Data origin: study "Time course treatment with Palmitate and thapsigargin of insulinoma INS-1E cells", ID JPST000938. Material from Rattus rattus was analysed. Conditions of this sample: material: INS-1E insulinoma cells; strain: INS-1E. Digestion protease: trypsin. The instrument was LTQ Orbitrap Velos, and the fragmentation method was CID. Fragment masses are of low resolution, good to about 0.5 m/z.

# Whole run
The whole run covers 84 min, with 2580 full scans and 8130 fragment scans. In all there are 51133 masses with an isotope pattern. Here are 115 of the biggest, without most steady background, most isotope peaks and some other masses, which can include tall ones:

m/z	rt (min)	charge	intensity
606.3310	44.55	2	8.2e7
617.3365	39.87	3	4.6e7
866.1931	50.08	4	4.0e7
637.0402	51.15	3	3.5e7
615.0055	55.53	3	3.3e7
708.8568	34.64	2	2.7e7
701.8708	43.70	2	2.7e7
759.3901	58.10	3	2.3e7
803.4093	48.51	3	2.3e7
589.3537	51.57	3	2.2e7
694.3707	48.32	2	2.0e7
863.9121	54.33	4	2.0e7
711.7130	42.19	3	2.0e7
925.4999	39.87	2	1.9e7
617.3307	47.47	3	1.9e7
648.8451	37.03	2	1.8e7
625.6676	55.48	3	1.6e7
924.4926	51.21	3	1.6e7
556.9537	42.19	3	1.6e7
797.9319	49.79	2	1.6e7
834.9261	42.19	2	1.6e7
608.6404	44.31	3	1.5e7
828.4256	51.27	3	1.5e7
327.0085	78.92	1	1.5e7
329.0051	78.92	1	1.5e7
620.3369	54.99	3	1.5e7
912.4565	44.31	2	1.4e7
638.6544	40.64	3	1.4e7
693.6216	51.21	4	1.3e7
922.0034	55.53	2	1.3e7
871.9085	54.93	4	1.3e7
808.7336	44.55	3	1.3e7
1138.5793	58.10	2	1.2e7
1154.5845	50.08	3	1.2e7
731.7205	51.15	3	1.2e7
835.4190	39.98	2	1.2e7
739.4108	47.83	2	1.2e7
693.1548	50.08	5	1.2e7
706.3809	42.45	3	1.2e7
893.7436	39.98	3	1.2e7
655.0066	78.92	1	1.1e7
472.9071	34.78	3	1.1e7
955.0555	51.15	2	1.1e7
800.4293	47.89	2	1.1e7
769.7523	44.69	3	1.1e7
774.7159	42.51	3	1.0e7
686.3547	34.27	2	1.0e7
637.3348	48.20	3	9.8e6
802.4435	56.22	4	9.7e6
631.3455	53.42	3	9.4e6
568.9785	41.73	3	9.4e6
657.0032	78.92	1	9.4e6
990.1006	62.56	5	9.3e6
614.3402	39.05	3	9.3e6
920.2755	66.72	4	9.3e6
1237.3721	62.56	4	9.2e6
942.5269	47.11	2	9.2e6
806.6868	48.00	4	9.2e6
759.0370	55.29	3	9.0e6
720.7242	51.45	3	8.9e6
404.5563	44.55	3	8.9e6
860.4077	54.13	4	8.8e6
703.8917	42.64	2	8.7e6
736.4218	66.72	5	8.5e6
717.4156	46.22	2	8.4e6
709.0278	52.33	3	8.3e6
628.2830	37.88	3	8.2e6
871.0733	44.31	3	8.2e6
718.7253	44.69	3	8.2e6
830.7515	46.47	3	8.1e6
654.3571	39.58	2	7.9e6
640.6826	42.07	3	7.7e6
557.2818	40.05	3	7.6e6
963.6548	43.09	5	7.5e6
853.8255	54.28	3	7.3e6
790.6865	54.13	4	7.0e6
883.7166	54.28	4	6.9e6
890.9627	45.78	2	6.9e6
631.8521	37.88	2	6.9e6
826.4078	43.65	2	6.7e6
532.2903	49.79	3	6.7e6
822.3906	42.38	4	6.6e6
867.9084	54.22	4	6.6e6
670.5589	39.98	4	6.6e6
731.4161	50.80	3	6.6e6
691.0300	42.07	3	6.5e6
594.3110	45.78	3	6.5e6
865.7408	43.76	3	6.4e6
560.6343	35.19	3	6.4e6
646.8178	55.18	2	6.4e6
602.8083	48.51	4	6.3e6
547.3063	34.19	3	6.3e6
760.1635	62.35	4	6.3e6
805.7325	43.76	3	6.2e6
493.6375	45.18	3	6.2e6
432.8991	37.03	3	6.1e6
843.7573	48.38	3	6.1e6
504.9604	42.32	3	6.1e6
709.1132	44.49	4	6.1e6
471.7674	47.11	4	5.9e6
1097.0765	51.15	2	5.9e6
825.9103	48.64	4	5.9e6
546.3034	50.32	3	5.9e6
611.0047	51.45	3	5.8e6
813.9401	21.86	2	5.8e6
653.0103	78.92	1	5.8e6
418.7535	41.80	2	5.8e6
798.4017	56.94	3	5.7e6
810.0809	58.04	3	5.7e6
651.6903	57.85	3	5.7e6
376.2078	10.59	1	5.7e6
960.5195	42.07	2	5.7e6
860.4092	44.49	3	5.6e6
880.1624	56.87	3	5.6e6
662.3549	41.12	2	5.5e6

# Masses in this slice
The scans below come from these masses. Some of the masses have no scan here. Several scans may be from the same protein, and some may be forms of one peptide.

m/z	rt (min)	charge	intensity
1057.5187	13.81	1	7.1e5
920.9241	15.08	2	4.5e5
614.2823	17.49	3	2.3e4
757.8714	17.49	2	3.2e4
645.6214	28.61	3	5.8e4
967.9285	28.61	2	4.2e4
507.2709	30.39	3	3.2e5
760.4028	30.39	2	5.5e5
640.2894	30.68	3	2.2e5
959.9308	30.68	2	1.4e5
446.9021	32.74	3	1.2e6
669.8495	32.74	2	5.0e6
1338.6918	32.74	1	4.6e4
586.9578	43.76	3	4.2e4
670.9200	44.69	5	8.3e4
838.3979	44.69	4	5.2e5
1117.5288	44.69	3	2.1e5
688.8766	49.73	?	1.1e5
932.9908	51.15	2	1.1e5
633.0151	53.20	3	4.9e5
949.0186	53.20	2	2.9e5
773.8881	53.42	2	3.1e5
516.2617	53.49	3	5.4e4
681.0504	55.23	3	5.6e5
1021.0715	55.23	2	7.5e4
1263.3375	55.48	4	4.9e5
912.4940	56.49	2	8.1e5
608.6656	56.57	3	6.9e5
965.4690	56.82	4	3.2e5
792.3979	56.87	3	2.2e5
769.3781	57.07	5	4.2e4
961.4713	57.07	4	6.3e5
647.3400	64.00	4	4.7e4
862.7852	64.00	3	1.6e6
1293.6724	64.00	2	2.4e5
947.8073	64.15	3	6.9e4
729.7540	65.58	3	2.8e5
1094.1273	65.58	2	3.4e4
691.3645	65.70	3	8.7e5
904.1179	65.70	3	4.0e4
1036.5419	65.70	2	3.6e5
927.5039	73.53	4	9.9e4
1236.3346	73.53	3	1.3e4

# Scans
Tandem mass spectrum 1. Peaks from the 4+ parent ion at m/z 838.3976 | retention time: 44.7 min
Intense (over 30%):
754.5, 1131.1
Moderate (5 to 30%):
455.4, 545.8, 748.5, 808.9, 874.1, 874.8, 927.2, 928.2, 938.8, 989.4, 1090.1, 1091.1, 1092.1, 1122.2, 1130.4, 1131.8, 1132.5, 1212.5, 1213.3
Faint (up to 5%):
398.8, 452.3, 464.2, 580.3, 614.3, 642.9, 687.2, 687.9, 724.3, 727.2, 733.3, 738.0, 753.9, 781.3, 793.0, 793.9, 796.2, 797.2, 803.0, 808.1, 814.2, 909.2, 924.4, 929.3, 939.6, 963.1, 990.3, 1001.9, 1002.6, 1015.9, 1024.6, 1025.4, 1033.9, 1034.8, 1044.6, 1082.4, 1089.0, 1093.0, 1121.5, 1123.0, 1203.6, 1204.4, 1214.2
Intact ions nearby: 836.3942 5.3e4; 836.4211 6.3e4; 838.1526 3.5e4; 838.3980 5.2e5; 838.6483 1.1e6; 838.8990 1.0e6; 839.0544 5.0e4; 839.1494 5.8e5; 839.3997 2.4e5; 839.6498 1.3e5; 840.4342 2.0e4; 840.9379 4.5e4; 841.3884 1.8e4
Assignment: (itraq8)-FQM(ox)SLYPDATEGENYGDM(ox)SK(itraq8)VDGR (99%)
From: Vacuolar protein sorting 13 homolog C (Vps13c, A0A8I5ZMR7, Rattus norvegicus)
Interpreted peaks:
mz,ion
874.8,y13(2+)
989.4,y15(2+)
1082.4,y17(2+)
1131.1,y18(2+)
754.5,y18(3+)
1212.5,y19(2+)
808.9,y19(3+)
452.3,b1
580.3,b2
1122.2,y18-H2O(2+)
748.5,y18-H2O(3+)

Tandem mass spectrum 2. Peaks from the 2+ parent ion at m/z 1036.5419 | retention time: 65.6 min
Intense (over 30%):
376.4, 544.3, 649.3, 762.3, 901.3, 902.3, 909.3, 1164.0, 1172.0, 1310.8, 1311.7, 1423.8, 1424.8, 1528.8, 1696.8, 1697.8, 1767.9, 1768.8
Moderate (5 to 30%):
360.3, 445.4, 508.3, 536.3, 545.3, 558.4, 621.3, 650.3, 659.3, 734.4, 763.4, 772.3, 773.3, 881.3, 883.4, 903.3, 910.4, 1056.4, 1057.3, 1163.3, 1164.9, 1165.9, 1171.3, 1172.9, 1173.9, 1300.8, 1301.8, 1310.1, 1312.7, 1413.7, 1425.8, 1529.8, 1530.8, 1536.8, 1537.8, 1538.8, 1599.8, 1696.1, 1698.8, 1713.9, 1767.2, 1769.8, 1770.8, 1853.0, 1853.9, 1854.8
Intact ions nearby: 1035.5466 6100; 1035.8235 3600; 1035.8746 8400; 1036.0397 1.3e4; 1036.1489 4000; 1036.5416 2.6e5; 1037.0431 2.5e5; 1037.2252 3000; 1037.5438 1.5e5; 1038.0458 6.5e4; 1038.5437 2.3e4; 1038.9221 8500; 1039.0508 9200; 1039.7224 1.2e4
Assignment: (itraq8)-AC(cam)LIFFDEIDAIGGAR (99%)
From: 26S proteasome regulatory subunit 7 (Psmc2, Q63347, Rattus norvegicus)
Interpreted peaks:
mz,ion
360.3,y4
544.3,y6
659.3,y7
772.3,y8
901.3,y9
1310.8,y12
1423.8,y13
1536.8,y14
1696.8,y15
376.4,b1
536.3,b2
649.3,b3
762.3,b4
909.3,b5
1300.8,b8
1413.7,b9
1528.8,b10
1599.8,b11
508.3,a2
621.3,a3
734.4,a4
545.3,y6 13C
650.3,b3 13C
763.4,b4 13C
773.3,y8 13C
902.3,y9 13C
910.4,b5 13C
1301.8,b8 13C
1311.7,y12 13C
1424.8,y13 13C
1529.8,b10 13C
1537.8,y14 13C
1697.8,y15 13C

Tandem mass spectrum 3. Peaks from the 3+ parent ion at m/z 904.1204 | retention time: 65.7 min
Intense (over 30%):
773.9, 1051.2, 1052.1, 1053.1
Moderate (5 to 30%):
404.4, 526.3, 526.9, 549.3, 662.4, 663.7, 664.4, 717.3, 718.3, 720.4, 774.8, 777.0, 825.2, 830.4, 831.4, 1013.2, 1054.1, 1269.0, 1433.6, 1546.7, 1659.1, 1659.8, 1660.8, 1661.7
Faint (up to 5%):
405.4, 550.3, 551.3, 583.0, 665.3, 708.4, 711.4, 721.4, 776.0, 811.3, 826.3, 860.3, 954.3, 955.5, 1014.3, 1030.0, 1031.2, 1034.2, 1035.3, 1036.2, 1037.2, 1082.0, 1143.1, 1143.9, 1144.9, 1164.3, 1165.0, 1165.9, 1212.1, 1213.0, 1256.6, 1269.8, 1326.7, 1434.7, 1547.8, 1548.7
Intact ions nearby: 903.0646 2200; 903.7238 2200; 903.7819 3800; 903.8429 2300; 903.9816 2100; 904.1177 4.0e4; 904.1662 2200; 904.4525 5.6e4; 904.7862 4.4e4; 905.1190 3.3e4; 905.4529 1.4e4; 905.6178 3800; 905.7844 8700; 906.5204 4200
Assignment: (itraq8)-VFIM(diox)DSC(cam)DELIPEYLNFIR (85%)
From: Heat shock protein HSP 90-beta (Hsp90ab1, P34058, Rattus norvegicus)
Interpreted peaks:
mz,ion
549.3,y4
662.4,y5
825.2,y6
1051.2,y8
526.3,y8(2+)
583.0,y9(2+)
404.4,b1
551.3,b2
664.4,b3
1433.6,b9
717.3,b9(2+)
1546.7,b10
773.9,b10(2+)
1659.8,b11
830.4,b11(2+)
1212.1,b17(2+)
405.4,b1 13C
550.3,y4 13C
665.3,b3 13C
826.3,y6 13C
1434.7,b9 13C
1547.8,b10 13C
1660.8,b11 13C

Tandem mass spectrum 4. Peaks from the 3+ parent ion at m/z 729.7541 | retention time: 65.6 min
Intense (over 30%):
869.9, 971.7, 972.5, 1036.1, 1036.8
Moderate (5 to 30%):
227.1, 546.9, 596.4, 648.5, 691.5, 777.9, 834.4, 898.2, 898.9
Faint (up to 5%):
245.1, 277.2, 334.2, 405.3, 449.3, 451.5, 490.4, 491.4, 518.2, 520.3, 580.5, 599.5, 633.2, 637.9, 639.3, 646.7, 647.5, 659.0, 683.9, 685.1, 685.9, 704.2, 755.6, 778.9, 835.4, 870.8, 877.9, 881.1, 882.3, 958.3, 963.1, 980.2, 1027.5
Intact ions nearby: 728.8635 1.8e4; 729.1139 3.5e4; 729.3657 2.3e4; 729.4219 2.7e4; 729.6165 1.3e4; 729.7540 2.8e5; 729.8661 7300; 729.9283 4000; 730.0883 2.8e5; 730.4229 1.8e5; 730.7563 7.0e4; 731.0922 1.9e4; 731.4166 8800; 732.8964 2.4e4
Assignment: (itraq8)-LK(itraq8)EIVTN(deam)FLAGFEP (90%)
From: ATP synthase F(1) complex subunit alpha, mitochondrial (Atp5f1a, P15999, Rattus norvegicus)
Interpreted peaks:
mz,ion
245.1,y2
520.3,y5
546.9,b4(2+)
777.9,b8(2+)
834.4,b9(2+)
869.9,b10(2+)
898.2,b11(2+)
972.5,b12(2+)
1036.8,b13(2+)
227.1,y2-H2O

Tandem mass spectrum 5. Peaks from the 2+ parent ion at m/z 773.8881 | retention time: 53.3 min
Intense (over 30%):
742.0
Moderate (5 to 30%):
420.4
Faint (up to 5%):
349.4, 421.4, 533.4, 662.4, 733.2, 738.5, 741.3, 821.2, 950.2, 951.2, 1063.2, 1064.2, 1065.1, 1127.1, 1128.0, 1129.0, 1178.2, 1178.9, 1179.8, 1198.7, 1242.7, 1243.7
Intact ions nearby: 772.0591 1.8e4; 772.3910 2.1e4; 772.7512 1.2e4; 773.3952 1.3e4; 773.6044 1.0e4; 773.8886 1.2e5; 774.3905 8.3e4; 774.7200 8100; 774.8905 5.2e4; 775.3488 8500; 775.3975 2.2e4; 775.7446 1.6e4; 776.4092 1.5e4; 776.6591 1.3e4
Assignment: (itraq8)-DIEM(ox)FLESSR (90%)
From: Striatin-interacting protein 1 (Strip1, G3V8E2, Rattus norvegicus)
Interpreted peaks:
mz,ion
349.4,y3
420.4,b1
533.4,b2
662.4,b3
1198.7,b7
421.4,b1 13C

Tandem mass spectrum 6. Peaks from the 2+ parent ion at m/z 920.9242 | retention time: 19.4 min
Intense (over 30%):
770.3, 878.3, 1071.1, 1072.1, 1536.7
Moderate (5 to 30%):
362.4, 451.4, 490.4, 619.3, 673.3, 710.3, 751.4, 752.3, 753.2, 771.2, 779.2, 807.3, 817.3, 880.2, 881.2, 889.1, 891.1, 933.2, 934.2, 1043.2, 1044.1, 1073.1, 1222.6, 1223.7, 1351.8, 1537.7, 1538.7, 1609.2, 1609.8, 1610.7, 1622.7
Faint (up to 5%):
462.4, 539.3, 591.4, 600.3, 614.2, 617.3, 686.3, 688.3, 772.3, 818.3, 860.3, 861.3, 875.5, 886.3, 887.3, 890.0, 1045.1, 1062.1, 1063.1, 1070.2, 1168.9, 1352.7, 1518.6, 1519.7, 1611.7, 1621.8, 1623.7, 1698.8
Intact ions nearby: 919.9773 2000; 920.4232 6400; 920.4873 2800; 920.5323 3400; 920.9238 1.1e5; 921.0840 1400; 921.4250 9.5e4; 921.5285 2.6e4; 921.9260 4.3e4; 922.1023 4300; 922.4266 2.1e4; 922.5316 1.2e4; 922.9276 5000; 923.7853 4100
Assignment: (itraq8)-GQEC(cam)EYPPTQDGR (99%)
From: Methionine aminopeptidase 2 (Metap2, P38062, Rattus norvegicus)
Interpreted peaks:
mz,ion
673.3,y6
770.3,y7
933.2,y8
1222.6,y10
490.4,b2
619.3,b3
779.2,b4
1071.1,b6
1609.8,b11
752.3,y7-H2O
462.4,a2
591.4,a3
751.4,a4
880.2,a5
771.2,y7 13C
934.2,y8 13C
1072.1,b6 13C
1223.7,y10 13C
1610.7,b11 13C

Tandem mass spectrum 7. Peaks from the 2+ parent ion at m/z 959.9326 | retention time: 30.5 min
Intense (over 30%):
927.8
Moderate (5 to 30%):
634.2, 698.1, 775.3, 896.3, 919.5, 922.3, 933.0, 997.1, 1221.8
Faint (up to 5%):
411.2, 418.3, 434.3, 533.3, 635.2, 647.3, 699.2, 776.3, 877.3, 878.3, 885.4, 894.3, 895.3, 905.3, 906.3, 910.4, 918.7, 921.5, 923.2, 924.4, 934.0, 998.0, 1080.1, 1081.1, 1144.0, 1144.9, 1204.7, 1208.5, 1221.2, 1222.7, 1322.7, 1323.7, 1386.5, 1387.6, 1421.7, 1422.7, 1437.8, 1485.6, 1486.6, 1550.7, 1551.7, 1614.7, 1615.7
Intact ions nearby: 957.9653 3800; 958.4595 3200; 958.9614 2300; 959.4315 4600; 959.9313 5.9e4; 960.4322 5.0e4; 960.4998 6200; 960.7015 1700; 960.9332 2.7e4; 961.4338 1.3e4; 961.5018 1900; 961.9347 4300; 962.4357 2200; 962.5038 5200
Assignment: (itraq8)-EVNQFPSDSEC(cam)M(ox)R (99%)
From: a variant or close relative of K Homology domain-containing protein (Ankhd1, A0ABK0LAD1, Rattus norvegicus)
Interpreted peaks:
mz,ion
698.1,y5
1386.5,y11
1485.6,y12
434.3,b1
533.3,b2
647.3,b3
775.3,b4
922.3,b5
1221.8,b8
905.3,b5-NH3
894.3,a5
699.2,y5 13C
776.3,b4 13C
906.3,b5-NH3 13C
923.2,b5 13C
1222.7,b8 13C
1387.6,y11 13C
1486.6,y12 13C

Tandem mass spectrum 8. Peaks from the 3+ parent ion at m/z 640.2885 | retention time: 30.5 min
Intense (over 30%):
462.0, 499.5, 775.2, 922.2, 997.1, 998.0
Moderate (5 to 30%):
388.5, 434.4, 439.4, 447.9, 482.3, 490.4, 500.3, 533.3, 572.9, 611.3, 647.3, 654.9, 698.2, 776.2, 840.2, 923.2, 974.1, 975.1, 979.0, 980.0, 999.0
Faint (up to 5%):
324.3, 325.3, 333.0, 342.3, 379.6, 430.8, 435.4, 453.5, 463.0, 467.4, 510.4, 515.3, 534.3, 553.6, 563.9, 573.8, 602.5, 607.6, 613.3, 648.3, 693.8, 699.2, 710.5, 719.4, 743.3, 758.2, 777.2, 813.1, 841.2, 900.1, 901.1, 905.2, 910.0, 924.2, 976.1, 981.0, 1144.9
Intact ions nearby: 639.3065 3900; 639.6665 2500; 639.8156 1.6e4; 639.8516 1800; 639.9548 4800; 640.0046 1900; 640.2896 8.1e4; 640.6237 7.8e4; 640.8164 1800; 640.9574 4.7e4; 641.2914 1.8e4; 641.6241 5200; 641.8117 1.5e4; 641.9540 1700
Same neutral mass as scan 7, at another charge and at about the same time. The peaks in common include scan 7's b1, b2, b3, b4, b5 and y5.
Assignment: (itraq8)-EVNQFPSDSEC(cam)M(ox)R (99%)
From: a variant or close relative of K Homology domain-containing protein (Ankhd1, A0ABK0LAD1, Rattus norvegicus)
Interpreted peaks:
mz,ion
482.3,y3
698.2,y5
997.1,y8
499.5,y8(2+)
572.9,y9(2+)
693.8,y11(2+)
743.3,y12(2+)
434.4,b1
533.3,b2
647.3,b3
775.2,b4
922.2,b5
462.0,b5(2+)
719.4,b10(2+)
490.4,y8-H2O(2+)
515.3,b2-H2O
435.4,b1 13C
534.3,b2 13C
648.3,b3 13C
699.2,y5 13C
776.2,b4 13C
923.2,b5 13C
998.0,y8 13C

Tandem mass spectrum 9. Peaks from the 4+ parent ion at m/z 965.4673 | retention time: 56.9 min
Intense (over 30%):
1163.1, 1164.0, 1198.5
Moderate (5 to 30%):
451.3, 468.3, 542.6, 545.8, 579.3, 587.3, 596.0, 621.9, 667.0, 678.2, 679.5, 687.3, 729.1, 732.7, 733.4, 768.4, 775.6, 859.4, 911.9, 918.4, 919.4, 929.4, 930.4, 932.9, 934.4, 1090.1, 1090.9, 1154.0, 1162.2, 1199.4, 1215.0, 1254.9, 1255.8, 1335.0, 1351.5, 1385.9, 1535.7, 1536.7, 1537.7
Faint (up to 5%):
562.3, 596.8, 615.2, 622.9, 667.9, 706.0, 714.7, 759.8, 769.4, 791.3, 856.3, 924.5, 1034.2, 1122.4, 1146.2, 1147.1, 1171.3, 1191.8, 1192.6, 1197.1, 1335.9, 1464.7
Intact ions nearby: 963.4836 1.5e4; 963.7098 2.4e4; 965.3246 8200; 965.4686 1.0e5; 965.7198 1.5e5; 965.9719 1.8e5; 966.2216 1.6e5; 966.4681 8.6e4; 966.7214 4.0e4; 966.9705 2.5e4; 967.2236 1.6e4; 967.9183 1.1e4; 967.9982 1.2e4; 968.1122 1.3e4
Assignment: (itraq8)-YM(diox)NC(cam)GQTC(cam)IAPDYILC(cam)EASLQDQIVQK(itraq8) (80%)
From: Aldehyde dehydrogenase family 3 member A2 (Aldh3a2, A0A8I6AF13, Rattus norvegicus), if the peptide is right
Interpreted peaks:
mz,ion
451.3,y1
579.3,y2
678.2,y3
1163.1,y17(2+)
1198.5,y18(2+)
1254.9,y19(2+)
1335.0,y20(2+)
468.3,b1
545.8,b6(2+)
1351.5,b8
1464.7,b9
1535.7,b10
768.4,b10(2+)
1536.7,b10 13C

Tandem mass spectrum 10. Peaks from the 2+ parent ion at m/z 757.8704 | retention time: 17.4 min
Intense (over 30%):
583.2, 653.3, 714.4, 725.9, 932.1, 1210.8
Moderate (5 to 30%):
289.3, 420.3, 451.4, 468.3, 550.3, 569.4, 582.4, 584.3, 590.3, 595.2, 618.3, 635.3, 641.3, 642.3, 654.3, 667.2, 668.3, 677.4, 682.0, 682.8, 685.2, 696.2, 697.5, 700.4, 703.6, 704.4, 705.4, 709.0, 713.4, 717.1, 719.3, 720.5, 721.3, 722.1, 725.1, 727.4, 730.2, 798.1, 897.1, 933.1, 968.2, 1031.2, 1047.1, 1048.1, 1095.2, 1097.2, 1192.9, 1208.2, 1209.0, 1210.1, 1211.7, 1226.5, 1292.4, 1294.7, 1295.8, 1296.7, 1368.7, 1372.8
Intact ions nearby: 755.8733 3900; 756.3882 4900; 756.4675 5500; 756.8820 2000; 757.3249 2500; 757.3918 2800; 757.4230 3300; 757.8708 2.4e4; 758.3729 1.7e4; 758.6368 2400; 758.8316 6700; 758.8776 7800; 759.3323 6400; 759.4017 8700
Assignment: (itraq8)-YDSQVAEENR (99%)
From: mRNA-capping enzyme (Rngtt, A6IIL7, Rattus norvegicus)
Interpreted peaks:
mz,ion
618.3,y5
717.1,y6
932.1,y8
1047.1,y9
583.2,b2
798.1,b4
897.1,b5
968.2,b6
1097.2,b7
1226.5,b8
1208.2,b8-H2O
584.3,b2 13C
933.1,y8 13C
1048.1,y9 13C

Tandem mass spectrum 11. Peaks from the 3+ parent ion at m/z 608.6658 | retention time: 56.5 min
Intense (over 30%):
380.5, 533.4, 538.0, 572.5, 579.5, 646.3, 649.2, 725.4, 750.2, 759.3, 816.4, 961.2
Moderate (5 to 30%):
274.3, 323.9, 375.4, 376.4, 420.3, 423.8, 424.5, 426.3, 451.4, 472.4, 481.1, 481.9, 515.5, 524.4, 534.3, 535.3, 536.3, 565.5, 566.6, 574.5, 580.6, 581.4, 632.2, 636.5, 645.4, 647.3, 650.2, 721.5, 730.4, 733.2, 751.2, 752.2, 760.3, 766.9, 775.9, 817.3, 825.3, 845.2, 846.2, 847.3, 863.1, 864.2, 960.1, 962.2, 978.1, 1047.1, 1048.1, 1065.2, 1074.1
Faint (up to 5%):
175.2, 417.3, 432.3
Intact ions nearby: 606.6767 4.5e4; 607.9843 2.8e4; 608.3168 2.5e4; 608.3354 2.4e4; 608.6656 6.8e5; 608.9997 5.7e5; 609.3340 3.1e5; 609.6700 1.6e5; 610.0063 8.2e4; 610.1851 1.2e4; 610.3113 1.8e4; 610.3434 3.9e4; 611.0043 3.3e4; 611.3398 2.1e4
Assignment: (itraq8)-DILLSDLTNC(cam)TVR (99%)
From: Tubulin-specific chaperone C (Tbcc, M0R7S2, Rattus norvegicus)
Interpreted peaks:
mz,ion
175.2,y1
274.3,y2
535.3,y4
649.2,y5
750.2,y6
863.1,y7
432.3,y7(2+)
420.3,b1
759.3,b4
538.0,b7(2+)
645.4,b9(2+)
725.4,b10(2+)
775.9,b11(2+)
825.3,b12(2+)
632.2,y5-NH3
524.4,y9-H2O(2+)
472.4,b6-H2O(2+)
579.5,b8-H2O(2+)
636.5,b9-H2O(2+)
766.9,b11-H2O(2+)
816.4,b12-H2O(2+)
375.4,y6(2+) or y3
533.4,y9(2+) or b2
646.3,b3 or y11(2+)
846.2,b5 or y7-NH3
536.3,y4 13C
650.2,y5 13C
751.2,y6 13C
760.3,b4 13C
864.2,y7 13C

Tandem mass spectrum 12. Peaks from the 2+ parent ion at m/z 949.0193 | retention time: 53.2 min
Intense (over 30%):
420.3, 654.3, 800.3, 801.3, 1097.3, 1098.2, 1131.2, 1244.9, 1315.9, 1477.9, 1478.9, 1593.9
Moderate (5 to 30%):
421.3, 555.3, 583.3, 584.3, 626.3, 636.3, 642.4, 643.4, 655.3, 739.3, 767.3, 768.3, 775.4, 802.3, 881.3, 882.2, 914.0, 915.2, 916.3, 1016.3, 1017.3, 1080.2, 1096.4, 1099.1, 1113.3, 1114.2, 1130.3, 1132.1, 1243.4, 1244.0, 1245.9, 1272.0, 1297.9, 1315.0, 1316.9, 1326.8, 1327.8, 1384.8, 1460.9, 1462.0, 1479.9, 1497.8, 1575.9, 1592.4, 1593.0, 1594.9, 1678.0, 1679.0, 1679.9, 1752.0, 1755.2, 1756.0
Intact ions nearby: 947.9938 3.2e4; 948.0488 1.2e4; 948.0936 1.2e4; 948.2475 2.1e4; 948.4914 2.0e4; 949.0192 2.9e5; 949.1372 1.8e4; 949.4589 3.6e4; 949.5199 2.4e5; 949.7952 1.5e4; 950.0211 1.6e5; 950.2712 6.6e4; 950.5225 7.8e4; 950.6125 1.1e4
Assignment: (itraq8)-DYALNTDSAAGLLIR (99%)
From: Ral GTPase-activating protein subunit beta (rCG_32194, A6JWW9, Rattus norvegicus)
Interpreted peaks:
mz,ion
642.4,y6
800.3,y8
915.2,y9
1016.3,y10
1130.3,y11
1477.9,y14
420.3,b1
583.3,b2
654.3,b3
767.3,b4
881.3,b5
1097.3,b7
1326.8,b10
1460.9,y14-NH3
636.3,b3-H2O
555.3,a2
626.3,a3
421.3,b1 13C
584.3,b2 13C
655.3,b3 13C
768.3,b4 13C
1098.2,b7 13C

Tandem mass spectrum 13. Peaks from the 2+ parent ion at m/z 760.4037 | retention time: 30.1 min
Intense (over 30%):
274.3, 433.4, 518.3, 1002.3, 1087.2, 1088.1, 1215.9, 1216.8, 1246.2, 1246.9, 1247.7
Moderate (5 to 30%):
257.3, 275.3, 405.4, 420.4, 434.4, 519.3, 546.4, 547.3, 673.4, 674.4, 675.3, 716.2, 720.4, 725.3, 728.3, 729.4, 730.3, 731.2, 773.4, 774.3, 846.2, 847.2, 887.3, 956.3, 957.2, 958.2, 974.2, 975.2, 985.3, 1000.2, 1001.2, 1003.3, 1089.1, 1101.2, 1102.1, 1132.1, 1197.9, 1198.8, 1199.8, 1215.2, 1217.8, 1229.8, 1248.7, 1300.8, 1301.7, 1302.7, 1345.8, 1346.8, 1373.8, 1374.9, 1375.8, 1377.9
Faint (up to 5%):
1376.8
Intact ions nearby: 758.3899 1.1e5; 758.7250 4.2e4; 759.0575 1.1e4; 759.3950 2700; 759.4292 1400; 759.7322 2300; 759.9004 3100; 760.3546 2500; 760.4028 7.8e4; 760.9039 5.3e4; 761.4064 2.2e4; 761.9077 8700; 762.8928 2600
Assignment: (itraq8)-QIQVNDEDVR (99%)
From: Ras-related protein Rab-23 (Rab23, D3ZRM5, Rattus norvegicus)
Interpreted peaks:
mz,ion
274.3,y2
846.2,y7
974.2,y8
1087.2,y9
433.4,b1
546.4,b2
674.4,b3
773.4,b4
887.3,b5
1002.3,b6
1246.9,b8
1345.8,b9
730.3,y6-NH3
956.3,y8-H2O
518.3,a2 or y4
434.4,b1 13C
547.3,b2 13C
675.3,b3 13C
774.3,b4 13C
847.2,y7 13C
975.2,y8 13C
1003.3,b6 13C
1247.7,b8 13C
1346.8,b9 13C

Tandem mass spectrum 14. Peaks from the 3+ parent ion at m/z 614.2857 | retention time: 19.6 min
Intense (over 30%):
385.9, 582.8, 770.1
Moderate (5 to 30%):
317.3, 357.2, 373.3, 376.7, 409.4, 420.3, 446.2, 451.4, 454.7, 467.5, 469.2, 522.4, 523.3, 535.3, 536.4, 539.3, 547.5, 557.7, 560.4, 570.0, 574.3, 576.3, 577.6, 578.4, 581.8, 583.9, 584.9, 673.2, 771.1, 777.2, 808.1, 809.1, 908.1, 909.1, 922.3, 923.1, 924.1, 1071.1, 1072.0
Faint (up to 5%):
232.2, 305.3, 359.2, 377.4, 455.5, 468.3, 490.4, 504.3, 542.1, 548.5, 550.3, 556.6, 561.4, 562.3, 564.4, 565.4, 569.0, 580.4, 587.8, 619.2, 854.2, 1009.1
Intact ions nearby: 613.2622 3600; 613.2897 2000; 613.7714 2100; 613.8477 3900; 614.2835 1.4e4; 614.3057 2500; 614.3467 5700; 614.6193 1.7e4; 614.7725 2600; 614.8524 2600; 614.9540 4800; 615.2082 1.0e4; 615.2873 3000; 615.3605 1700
The same neutral mass as scan 6, at another charge and at about the same time. Recurring here: scan 6's b3, b6, y6 and y7.
Assignment: (itraq8)-GQEC(cam)EYPPTQDGR (99%)
From: Methionine aminopeptidase 2 (Metap2, P38062, Rattus norvegicus)
Interpreted peaks:
mz,ion
673.2,y6
770.1,y7
385.9,y7(2+)
467.5,y8(2+)
619.2,b3
908.1,b5
454.7,b5(2+)
1071.1,b6
536.4,b6(2+)
584.9,b7(2+)
771.1,y7 13C
909.1,b5 13C
1072.0,b6 13C

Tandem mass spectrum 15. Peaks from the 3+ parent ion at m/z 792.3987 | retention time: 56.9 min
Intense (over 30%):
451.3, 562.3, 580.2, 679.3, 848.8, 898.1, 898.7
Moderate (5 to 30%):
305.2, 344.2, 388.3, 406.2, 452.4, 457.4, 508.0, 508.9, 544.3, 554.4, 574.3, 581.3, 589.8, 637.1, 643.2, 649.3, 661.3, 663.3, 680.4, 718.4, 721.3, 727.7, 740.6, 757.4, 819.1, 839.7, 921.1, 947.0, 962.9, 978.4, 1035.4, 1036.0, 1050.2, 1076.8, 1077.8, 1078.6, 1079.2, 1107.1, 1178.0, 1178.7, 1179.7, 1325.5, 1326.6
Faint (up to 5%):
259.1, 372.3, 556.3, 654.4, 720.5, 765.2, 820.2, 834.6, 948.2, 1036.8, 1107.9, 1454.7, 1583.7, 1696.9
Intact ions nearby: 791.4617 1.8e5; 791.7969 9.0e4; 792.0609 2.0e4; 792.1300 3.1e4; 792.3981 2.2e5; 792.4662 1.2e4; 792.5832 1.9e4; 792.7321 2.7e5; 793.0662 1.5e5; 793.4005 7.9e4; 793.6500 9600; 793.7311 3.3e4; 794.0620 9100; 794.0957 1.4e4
Assignment: (itraq8)-TC(cam)D(-h2o)GVQC(cam)AFEELVEK(itraq8) (55%); (itraq8)-T(-h2o)C(cam)DGVQC(cam)AFEELVEK(itraq8) (30%)
The doubt is over which residue is modified.
From: Ras-related protein Rab-18 (Rab18, Q5EB77, Rattus norvegicus)
Interpreted peaks for the first candidate:
mz,ion
451.3,y1
580.2,y2
679.3,y3
406.2,b1
554.4,b7(2+)
589.8,b8(2+)
1325.5,b9
1454.7,b10
727.7,b10(2+)
1583.7,b11
1696.9,b12
848.8,b12(2+)
898.7,b13(2+)
962.9,b14(2+)
562.3,y2-H2O
661.3,y3-H2O
654.4,b9-H2O(2+)
663.3,b9(2+) or b3
452.4,y1 13C
581.3,y2 13C
680.4,y3 13C
1326.6,b9 13C

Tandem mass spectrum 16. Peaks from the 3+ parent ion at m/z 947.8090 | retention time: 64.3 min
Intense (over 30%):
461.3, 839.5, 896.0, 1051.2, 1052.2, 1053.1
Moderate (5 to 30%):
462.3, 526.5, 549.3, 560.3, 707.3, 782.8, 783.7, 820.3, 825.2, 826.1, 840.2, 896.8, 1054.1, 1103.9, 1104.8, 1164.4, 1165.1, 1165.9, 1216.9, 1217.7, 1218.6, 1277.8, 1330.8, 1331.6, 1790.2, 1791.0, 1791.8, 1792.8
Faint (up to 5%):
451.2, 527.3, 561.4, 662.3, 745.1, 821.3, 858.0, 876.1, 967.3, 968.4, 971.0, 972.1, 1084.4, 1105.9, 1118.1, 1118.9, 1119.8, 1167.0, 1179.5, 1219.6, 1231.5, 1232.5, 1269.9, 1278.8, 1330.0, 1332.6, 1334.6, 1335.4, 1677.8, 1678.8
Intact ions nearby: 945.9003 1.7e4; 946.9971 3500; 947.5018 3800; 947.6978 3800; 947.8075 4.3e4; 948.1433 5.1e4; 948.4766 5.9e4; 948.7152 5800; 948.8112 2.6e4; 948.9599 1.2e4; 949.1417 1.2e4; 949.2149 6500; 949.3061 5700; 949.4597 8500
Relative to scan 3, the neutral mass is about 131.07 Da heavier. Shared peaks include that scan's y4, y5, y6, y8 and y8(2+). Moved by the same mass, divided by the ion's charge: scan 3's b9(2+) to 782.8 (b10(2+) here), b10 to 1677.8 (b11 here), b10(2+) to 839.5 (b11(2+) here), b11 to 1791.0 (b12 here), b11(2+) to 896.0 (b12(2+) here).
Assignment: (itraq8)-RVFIM(ox)DSC(triox)DELIPEYLNFIR (75%)
From: Heat shock protein HSP 90-beta (Hsp90ab1, P34058, Rattus norvegicus), if the peptide is right
Interpreted peaks:
mz,ion
549.3,y4
662.3,y5
825.2,y6
1051.2,y8
526.5,y8(2+)
1164.4,y9
461.3,b1
560.3,b2
707.3,b3
820.3,b4
967.3,b5
782.8,b10(2+)
1677.8,b11
839.5,b11(2+)
1791.0,b12
896.0,b12(2+)
462.3,b1 13C
561.4,b2 13C
821.3,b4 13C
826.1,y6 13C
1678.8,b11 13C
1791.8,b12 13C

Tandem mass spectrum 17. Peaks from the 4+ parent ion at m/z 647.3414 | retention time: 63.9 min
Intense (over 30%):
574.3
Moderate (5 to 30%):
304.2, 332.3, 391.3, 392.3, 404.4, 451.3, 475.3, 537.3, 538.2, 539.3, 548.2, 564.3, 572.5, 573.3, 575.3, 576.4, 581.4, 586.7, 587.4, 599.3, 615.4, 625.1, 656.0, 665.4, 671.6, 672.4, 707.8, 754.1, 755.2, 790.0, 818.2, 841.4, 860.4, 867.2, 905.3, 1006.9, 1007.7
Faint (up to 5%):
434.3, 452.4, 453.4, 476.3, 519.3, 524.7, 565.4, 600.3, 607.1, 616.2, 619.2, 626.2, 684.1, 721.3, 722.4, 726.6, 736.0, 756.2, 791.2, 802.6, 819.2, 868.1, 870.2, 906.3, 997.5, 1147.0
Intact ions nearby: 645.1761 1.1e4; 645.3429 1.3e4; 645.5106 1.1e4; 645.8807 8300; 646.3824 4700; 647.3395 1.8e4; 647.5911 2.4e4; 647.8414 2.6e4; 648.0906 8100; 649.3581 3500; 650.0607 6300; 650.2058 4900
Assignment: (itraq8)-VAVPFSPAVGVDFELESFSER (99%)
From: Carboxypeptidase E (Cpe, P15087, Rattus norvegicus)
Interpreted peaks:
mz,ion
304.2,y2
391.3,y3
538.2,y4
625.1,y5
754.1,y6
707.8,y12(2+)
841.4,y15(2+)
1006.9,y18(2+)
404.4,b1
475.3,b2
574.3,b3
671.6,b4
905.3,b6
537.3,b8(2+)
615.4,b10(2+)
392.3,y3 13C
476.3,b2 13C
539.3,y4 13C
575.3,b3 13C
626.2,y5 13C
672.4,b4 13C
906.3,b6 13C

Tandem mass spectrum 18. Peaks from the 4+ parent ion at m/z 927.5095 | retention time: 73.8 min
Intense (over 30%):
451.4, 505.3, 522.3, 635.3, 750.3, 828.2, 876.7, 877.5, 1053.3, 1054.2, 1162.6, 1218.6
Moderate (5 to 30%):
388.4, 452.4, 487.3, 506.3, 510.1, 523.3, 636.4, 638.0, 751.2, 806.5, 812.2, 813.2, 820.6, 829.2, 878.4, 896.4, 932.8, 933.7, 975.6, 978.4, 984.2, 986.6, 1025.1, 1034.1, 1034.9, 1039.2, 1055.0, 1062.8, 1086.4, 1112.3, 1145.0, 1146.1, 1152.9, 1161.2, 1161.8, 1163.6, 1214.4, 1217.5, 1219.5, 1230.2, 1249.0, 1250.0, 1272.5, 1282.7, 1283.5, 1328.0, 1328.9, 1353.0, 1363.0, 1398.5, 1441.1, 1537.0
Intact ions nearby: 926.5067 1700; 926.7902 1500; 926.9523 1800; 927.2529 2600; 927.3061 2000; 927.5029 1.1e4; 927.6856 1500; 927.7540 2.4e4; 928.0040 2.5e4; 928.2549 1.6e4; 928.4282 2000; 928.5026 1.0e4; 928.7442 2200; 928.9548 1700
Assignment: (itraq8)-TVPPEPGAPVDFQLLTQQVIQC(cam)AYDIAK(itraq8) (90%)
From: ARF GTPase-activating protein GIT1 (Git1, Q9Z272, Rattus norvegicus)
Interpreted peaks:
mz,ion
451.4,y1
522.3,y2
635.3,y3
750.3,y4
1272.5,y8
978.4,y14(2+)
1328.0,y20(2+)
1363.0,y21(2+)
505.3,b2
828.2,b5
1053.3,b8
876.7,b14(2+)
984.2,b16(2+)
1112.3,b18(2+)
1161.8,b19(2+)
1218.6,b20(2+)
1537.0,b25(2+)
896.4,y5-NH3
1039.2,b17-H2O(2+)
452.4,y1 13C
506.3,b2 13C
523.3,y2 13C
636.4,y3 13C
751.2,y4 13C
829.2,b5 13C
1054.2,b8 13C

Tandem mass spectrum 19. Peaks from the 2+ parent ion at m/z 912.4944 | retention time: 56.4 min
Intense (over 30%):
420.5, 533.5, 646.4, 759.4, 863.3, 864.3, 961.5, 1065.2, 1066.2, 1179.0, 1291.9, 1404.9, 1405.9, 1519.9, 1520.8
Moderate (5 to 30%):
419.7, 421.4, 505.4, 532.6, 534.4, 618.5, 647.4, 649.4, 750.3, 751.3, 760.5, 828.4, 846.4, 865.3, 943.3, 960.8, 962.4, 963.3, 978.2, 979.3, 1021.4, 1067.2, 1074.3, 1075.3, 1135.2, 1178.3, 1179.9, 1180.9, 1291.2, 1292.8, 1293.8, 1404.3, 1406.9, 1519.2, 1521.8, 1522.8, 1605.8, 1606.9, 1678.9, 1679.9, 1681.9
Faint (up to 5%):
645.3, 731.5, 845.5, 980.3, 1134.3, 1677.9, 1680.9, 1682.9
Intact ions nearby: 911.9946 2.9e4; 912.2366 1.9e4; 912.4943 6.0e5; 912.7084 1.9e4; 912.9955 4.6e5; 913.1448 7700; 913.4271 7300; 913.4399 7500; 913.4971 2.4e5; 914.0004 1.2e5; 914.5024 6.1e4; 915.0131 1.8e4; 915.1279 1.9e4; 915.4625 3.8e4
Same neutral mass as scan 11, in a different charge state and at about the same time. The peaks in common include scan 11's b1, b4, y5, y6 and y7.
Assignment: (itraq8)-DILLSDLTNC(cam)TVR (99%)
From: Tubulin-specific chaperone C (Tbcc, M0R7S2, Rattus norvegicus)
Interpreted peaks:
mz,ion
649.4,y5
750.3,y6
863.3,y7
978.2,y8
1065.2,y9
1178.3,y10
1291.9,y11
1404.9,y12
420.5,b1
646.4,b3
759.4,b4
846.4,b5
961.5,b6
845.5,y7-H2O
828.4,b5-H2O
505.4,a2
618.5,a3
731.5,a4
533.5,b2 or y9(2+)
421.4,b1 13C
647.4,b3 13C
751.3,y6 13C
760.5,b4 13C
864.3,y7 13C
962.4,b6 13C
979.3,y8 13C
1292.8,y11 13C
1405.9,y12 13C

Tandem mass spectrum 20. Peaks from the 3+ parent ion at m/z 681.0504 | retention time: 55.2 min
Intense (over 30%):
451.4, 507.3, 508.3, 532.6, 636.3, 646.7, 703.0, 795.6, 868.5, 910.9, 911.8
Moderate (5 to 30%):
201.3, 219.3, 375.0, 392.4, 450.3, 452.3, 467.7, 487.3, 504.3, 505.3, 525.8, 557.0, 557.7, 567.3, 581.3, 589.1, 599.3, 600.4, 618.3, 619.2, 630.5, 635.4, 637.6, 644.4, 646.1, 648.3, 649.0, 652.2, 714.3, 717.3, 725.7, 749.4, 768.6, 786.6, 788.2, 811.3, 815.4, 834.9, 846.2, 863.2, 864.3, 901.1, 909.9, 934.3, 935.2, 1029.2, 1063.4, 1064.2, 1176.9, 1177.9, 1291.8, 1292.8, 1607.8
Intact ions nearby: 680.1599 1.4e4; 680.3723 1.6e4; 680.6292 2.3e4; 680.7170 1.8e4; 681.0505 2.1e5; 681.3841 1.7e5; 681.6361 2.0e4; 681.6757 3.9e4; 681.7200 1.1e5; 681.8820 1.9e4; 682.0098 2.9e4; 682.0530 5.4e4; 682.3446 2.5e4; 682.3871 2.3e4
Assignment: (itraq8)-SLPDFAELDLQGK(itraq8) (99%)
From: Regulatory factor X1 (Rfx1, D3ZQ82, Rattus norvegicus)
Interpreted peaks:
mz,ion
451.4,y1
508.3,y2
636.3,y3
749.4,y4
505.3,b2
717.3,b4
935.2,b6
532.6,b7(2+)
1292.8,b9
646.7,b9(2+)
703.0,b10(2+)
795.6,b12(2+)
618.3,y3-H2O
619.2,y3-NH3
487.3,b2-H2O
589.1,y8(2+) or b8(2+)
864.3,b5 or y5
452.3,y1 13C

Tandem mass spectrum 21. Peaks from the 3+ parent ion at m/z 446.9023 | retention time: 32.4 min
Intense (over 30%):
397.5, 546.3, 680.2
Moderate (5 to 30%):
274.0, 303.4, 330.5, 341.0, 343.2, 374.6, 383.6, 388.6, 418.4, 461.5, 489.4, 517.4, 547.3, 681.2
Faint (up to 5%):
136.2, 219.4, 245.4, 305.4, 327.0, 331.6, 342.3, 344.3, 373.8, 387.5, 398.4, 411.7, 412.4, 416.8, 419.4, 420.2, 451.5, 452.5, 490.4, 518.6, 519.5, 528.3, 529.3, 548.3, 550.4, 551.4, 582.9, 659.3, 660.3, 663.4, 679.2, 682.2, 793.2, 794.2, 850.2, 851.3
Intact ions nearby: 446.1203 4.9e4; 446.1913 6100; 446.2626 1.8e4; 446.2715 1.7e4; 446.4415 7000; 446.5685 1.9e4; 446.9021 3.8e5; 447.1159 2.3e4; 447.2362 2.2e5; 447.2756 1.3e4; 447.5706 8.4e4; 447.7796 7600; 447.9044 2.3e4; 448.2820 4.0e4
Assignment: (itraq8)-PDYLGADQR (99%)
From: 26S proteasome regulatory subunit 7 (Psmc2, Q63347, Rattus norvegicus)
Interpreted peaks:
mz,ion
303.4,y2
418.4,y3
546.3,y5
274.0,y5(2+)
659.3,y6
330.5,y6(2+)
411.7,y7(2+)
517.4,b2
680.2,b3
341.0,b3(2+)
397.5,b4(2+)
461.5,b6(2+)
529.3,y5-NH3
489.4,y4 or a2
419.4,y3 13C
547.3,y5 13C
660.3,y6 13C
681.2,b3 13C

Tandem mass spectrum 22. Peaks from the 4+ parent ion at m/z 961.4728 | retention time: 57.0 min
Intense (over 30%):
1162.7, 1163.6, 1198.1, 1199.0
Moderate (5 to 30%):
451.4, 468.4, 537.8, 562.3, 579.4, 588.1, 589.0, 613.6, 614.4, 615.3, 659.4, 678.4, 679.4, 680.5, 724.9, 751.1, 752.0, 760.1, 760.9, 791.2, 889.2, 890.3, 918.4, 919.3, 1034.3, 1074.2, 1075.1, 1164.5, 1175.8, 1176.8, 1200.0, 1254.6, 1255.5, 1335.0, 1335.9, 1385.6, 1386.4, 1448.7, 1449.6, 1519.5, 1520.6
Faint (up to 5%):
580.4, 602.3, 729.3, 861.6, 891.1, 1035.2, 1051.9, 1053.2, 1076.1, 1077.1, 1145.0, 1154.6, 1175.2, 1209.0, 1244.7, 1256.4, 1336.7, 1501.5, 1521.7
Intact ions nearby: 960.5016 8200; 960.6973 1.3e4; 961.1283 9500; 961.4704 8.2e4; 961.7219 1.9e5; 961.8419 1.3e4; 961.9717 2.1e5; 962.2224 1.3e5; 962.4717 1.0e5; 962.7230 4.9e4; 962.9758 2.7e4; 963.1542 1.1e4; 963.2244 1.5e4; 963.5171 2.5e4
Assignment: (itraq8)-YM(ox)NC(cam)GQTC(cam)IAPDYILC(cam)EASLQDQIVQK(itraq8) (99%)
From: Aldehyde dehydrogenase family 3 member A2 (Aldh3a2, A0A8I6AF13, Rattus norvegicus)
Interpreted peaks:
mz,ion
451.4,y1
579.4,y2
678.4,y3
1162.7,y7
1198.1,y18(2+)
1335.0,y20(2+)
1385.6,y21(2+)
468.4,b1
729.3,b3
1448.7,b9
1519.5,b10
562.3,y2-NH3
580.4,y2 13C
1449.6,b9 13C
1520.6,b10 13C

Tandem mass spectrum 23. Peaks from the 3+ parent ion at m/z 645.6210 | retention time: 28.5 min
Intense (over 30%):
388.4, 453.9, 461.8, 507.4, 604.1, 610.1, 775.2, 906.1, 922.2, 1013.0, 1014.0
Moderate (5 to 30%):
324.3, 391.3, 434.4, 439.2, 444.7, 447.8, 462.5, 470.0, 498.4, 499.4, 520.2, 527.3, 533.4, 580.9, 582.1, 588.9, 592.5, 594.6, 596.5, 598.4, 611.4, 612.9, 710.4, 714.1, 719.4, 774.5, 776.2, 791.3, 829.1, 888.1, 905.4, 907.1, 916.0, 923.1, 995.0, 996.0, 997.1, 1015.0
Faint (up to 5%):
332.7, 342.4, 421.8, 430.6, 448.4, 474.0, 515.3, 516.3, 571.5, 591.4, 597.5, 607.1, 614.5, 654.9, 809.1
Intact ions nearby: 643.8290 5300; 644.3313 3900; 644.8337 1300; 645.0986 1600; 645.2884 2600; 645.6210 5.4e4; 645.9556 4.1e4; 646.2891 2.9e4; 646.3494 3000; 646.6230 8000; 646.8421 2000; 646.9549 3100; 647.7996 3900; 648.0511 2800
Against scan 7, the neutral mass is about 15.99 Da heavier. Shared peaks include scan 7's b1, b2 and b4. Moved by the same mass: that scan's y5 to 714.1.
Assignment: (itraq8)-EVNQFPSDSEC(cam)M(diox)R (90%)
From: a variant or close relative of K Homology domain-containing protein (Ankhd1, A0ABK0LAD1, Rattus norvegicus)
Interpreted peaks:
mz,ion
714.1,y5
829.1,y6
507.4,y8(2+)
580.9,y9(2+)
434.4,b1
533.4,b2
775.2,b4
461.8,b5(2+)
611.4,b8(2+)
654.9,b9(2+)
719.4,b10(2+)
515.3,b2-H2O
905.4,b5-NH3
498.4,y8-H2O(2+) or y3
776.2,b4 13C

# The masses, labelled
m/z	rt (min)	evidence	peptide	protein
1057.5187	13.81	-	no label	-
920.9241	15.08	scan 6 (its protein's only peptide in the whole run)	(itraq8)-GQEC(cam)EYPPTQDGR	Metap2 (rests on one peptide)
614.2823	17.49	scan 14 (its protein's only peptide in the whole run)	(itraq8)-GQEC(cam)EYPPTQDGR	Metap2 (rests on one peptide)
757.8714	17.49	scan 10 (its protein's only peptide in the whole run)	(itraq8)-YDSQVAEENR	Rngtt (rests on one peptide)
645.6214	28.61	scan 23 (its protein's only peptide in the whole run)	(itraq8)-EVNQFPSDSEC(cam)M(diox)R	a variant or close relative of Ankhd1 (rests on one peptide)
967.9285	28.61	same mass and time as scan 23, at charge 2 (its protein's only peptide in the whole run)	(itraq8)-EVNQFPSDSEC(cam)M(diox)R	a variant or close relative of Ankhd1 (rests on one peptide)
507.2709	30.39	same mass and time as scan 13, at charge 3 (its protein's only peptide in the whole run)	(itraq8)-QIQVNDEDVR	Rab23 (rests on one peptide)
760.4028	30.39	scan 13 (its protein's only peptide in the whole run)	(itraq8)-QIQVNDEDVR	Rab23 (rests on one peptide)
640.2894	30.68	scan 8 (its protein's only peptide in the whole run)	(itraq8)-EVNQFPSDSEC(cam)M(ox)R	a variant or close relative of Ankhd1 (rests on one peptide)
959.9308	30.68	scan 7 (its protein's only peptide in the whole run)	(itraq8)-EVNQFPSDSEC(cam)M(ox)R	a variant or close relative of Ankhd1 (rests on one peptide)
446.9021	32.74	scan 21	(itraq8)-PDYLGADQR	Psmc2
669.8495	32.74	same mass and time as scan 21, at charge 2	(itraq8)-PDYLGADQR	Psmc2
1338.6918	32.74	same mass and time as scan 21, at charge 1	(itraq8)-PDYLGADQR	Psmc2
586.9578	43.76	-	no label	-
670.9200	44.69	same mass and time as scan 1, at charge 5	(itraq8)-FQM(ox)SLYPDATEGENYGDM(ox)SK(itraq8)VDGR	Vps13c
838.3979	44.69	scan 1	(itraq8)-FQM(ox)SLYPDATEGENYGDM(ox)SK(itraq8)VDGR	Vps13c
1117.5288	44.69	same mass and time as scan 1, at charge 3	(itraq8)-FQM(ox)SLYPDATEGENYGDM(ox)SK(itraq8)VDGR	Vps13c
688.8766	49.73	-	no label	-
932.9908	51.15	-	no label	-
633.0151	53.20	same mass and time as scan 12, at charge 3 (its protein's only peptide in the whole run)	(itraq8)-DYALNTDSAAGLLIR	Ral GTPase-activating protein subunit beta (A6JWW9) (rests on one peptide)
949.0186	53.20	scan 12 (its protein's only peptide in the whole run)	(itraq8)-DYALNTDSAAGLLIR	Ral GTPase-activating protein subunit beta (A6JWW9) (rests on one peptide)
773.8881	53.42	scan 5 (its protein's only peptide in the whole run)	(itraq8)-DIEM(ox)FLESSR	Strip1 (rests on one peptide)
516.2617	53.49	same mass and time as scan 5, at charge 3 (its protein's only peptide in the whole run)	(itraq8)-DIEM(ox)FLESSR	Strip1 (rests on one peptide)
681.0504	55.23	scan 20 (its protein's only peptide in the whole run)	(itraq8)-SLPDFAELDLQGK(itraq8)	Rfx1 (rests on one peptide)
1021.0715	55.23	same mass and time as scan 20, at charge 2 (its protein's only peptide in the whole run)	(itraq8)-SLPDFAELDLQGK(itraq8)	Rfx1 (rests on one peptide)
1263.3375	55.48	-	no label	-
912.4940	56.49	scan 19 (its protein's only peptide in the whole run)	(itraq8)-DILLSDLTNC(cam)TVR	Tbcc (rests on one peptide)
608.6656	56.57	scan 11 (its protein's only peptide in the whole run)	(itraq8)-DILLSDLTNC(cam)TVR	Tbcc (rests on one peptide)
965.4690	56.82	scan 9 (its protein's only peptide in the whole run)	(itraq8)-YM(diox)NC(cam)GQTC(cam)IAPDYILC(cam)EASLQDQIVQK(itraq8) (uncertain)	Aldh3a2, if the peptide is right (rests on one peptide)
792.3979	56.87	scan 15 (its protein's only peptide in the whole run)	(itraq8)-TC(cam)D(-h2o)GVQC(cam)AFEELVEK(itraq8) (site uncertain)	Rab18 (rests on one peptide)
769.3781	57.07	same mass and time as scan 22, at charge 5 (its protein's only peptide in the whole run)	(itraq8)-YM(ox)NC(cam)GQTC(cam)IAPDYILC(cam)EASLQDQIVQK(itraq8)	Aldh3a2 (rests on one peptide)
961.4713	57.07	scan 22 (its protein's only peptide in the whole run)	(itraq8)-YM(ox)NC(cam)GQTC(cam)IAPDYILC(cam)EASLQDQIVQK(itraq8)	Aldh3a2 (rests on one peptide)
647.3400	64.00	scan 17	(itraq8)-VAVPFSPAVGVDFELESFSER	Cpe
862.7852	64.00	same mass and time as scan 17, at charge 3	(itraq8)-VAVPFSPAVGVDFELESFSER	Cpe
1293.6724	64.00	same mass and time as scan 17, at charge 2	(itraq8)-VAVPFSPAVGVDFELESFSER	Cpe
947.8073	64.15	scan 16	(itraq8)-RVFIM(ox)DSC(triox)DELIPEYLNFIR (uncertain)	Hsp90ab1, if the peptide is right
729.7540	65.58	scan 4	(itraq8)-LK(itraq8)EIVTN(deam)FLAGFEP	Atp5f1a
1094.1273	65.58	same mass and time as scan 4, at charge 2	(itraq8)-LK(itraq8)EIVTN(deam)FLAGFEP	Atp5f1a
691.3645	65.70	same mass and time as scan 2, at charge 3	(itraq8)-AC(cam)LIFFDEIDAIGGAR	Psmc2
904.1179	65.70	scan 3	(itraq8)-VFIM(diox)DSC(cam)DELIPEYLNFIR	Hsp90ab1
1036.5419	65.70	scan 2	(itraq8)-AC(cam)LIFFDEIDAIGGAR	Psmc2
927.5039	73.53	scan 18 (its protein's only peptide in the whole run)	(itraq8)-TVPPEPGAPVDFQLLTQQVIQC(cam)AYDIAK(itraq8)	Git1 (rests on one peptide)
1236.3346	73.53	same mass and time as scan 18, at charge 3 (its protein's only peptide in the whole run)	(itraq8)-TVPPEPGAPVDFQLLTQQVIQC(cam)AYDIAK(itraq8)	Git1 (rests on one peptide)

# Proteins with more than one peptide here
- Scans 2 and 21: 2 peptides of 26S proteasome regulatory subunit 7 (Psmc2, Q63347, Rattus norvegicus). These scans cover residues 2-10 and 269-284 of its 433 residues.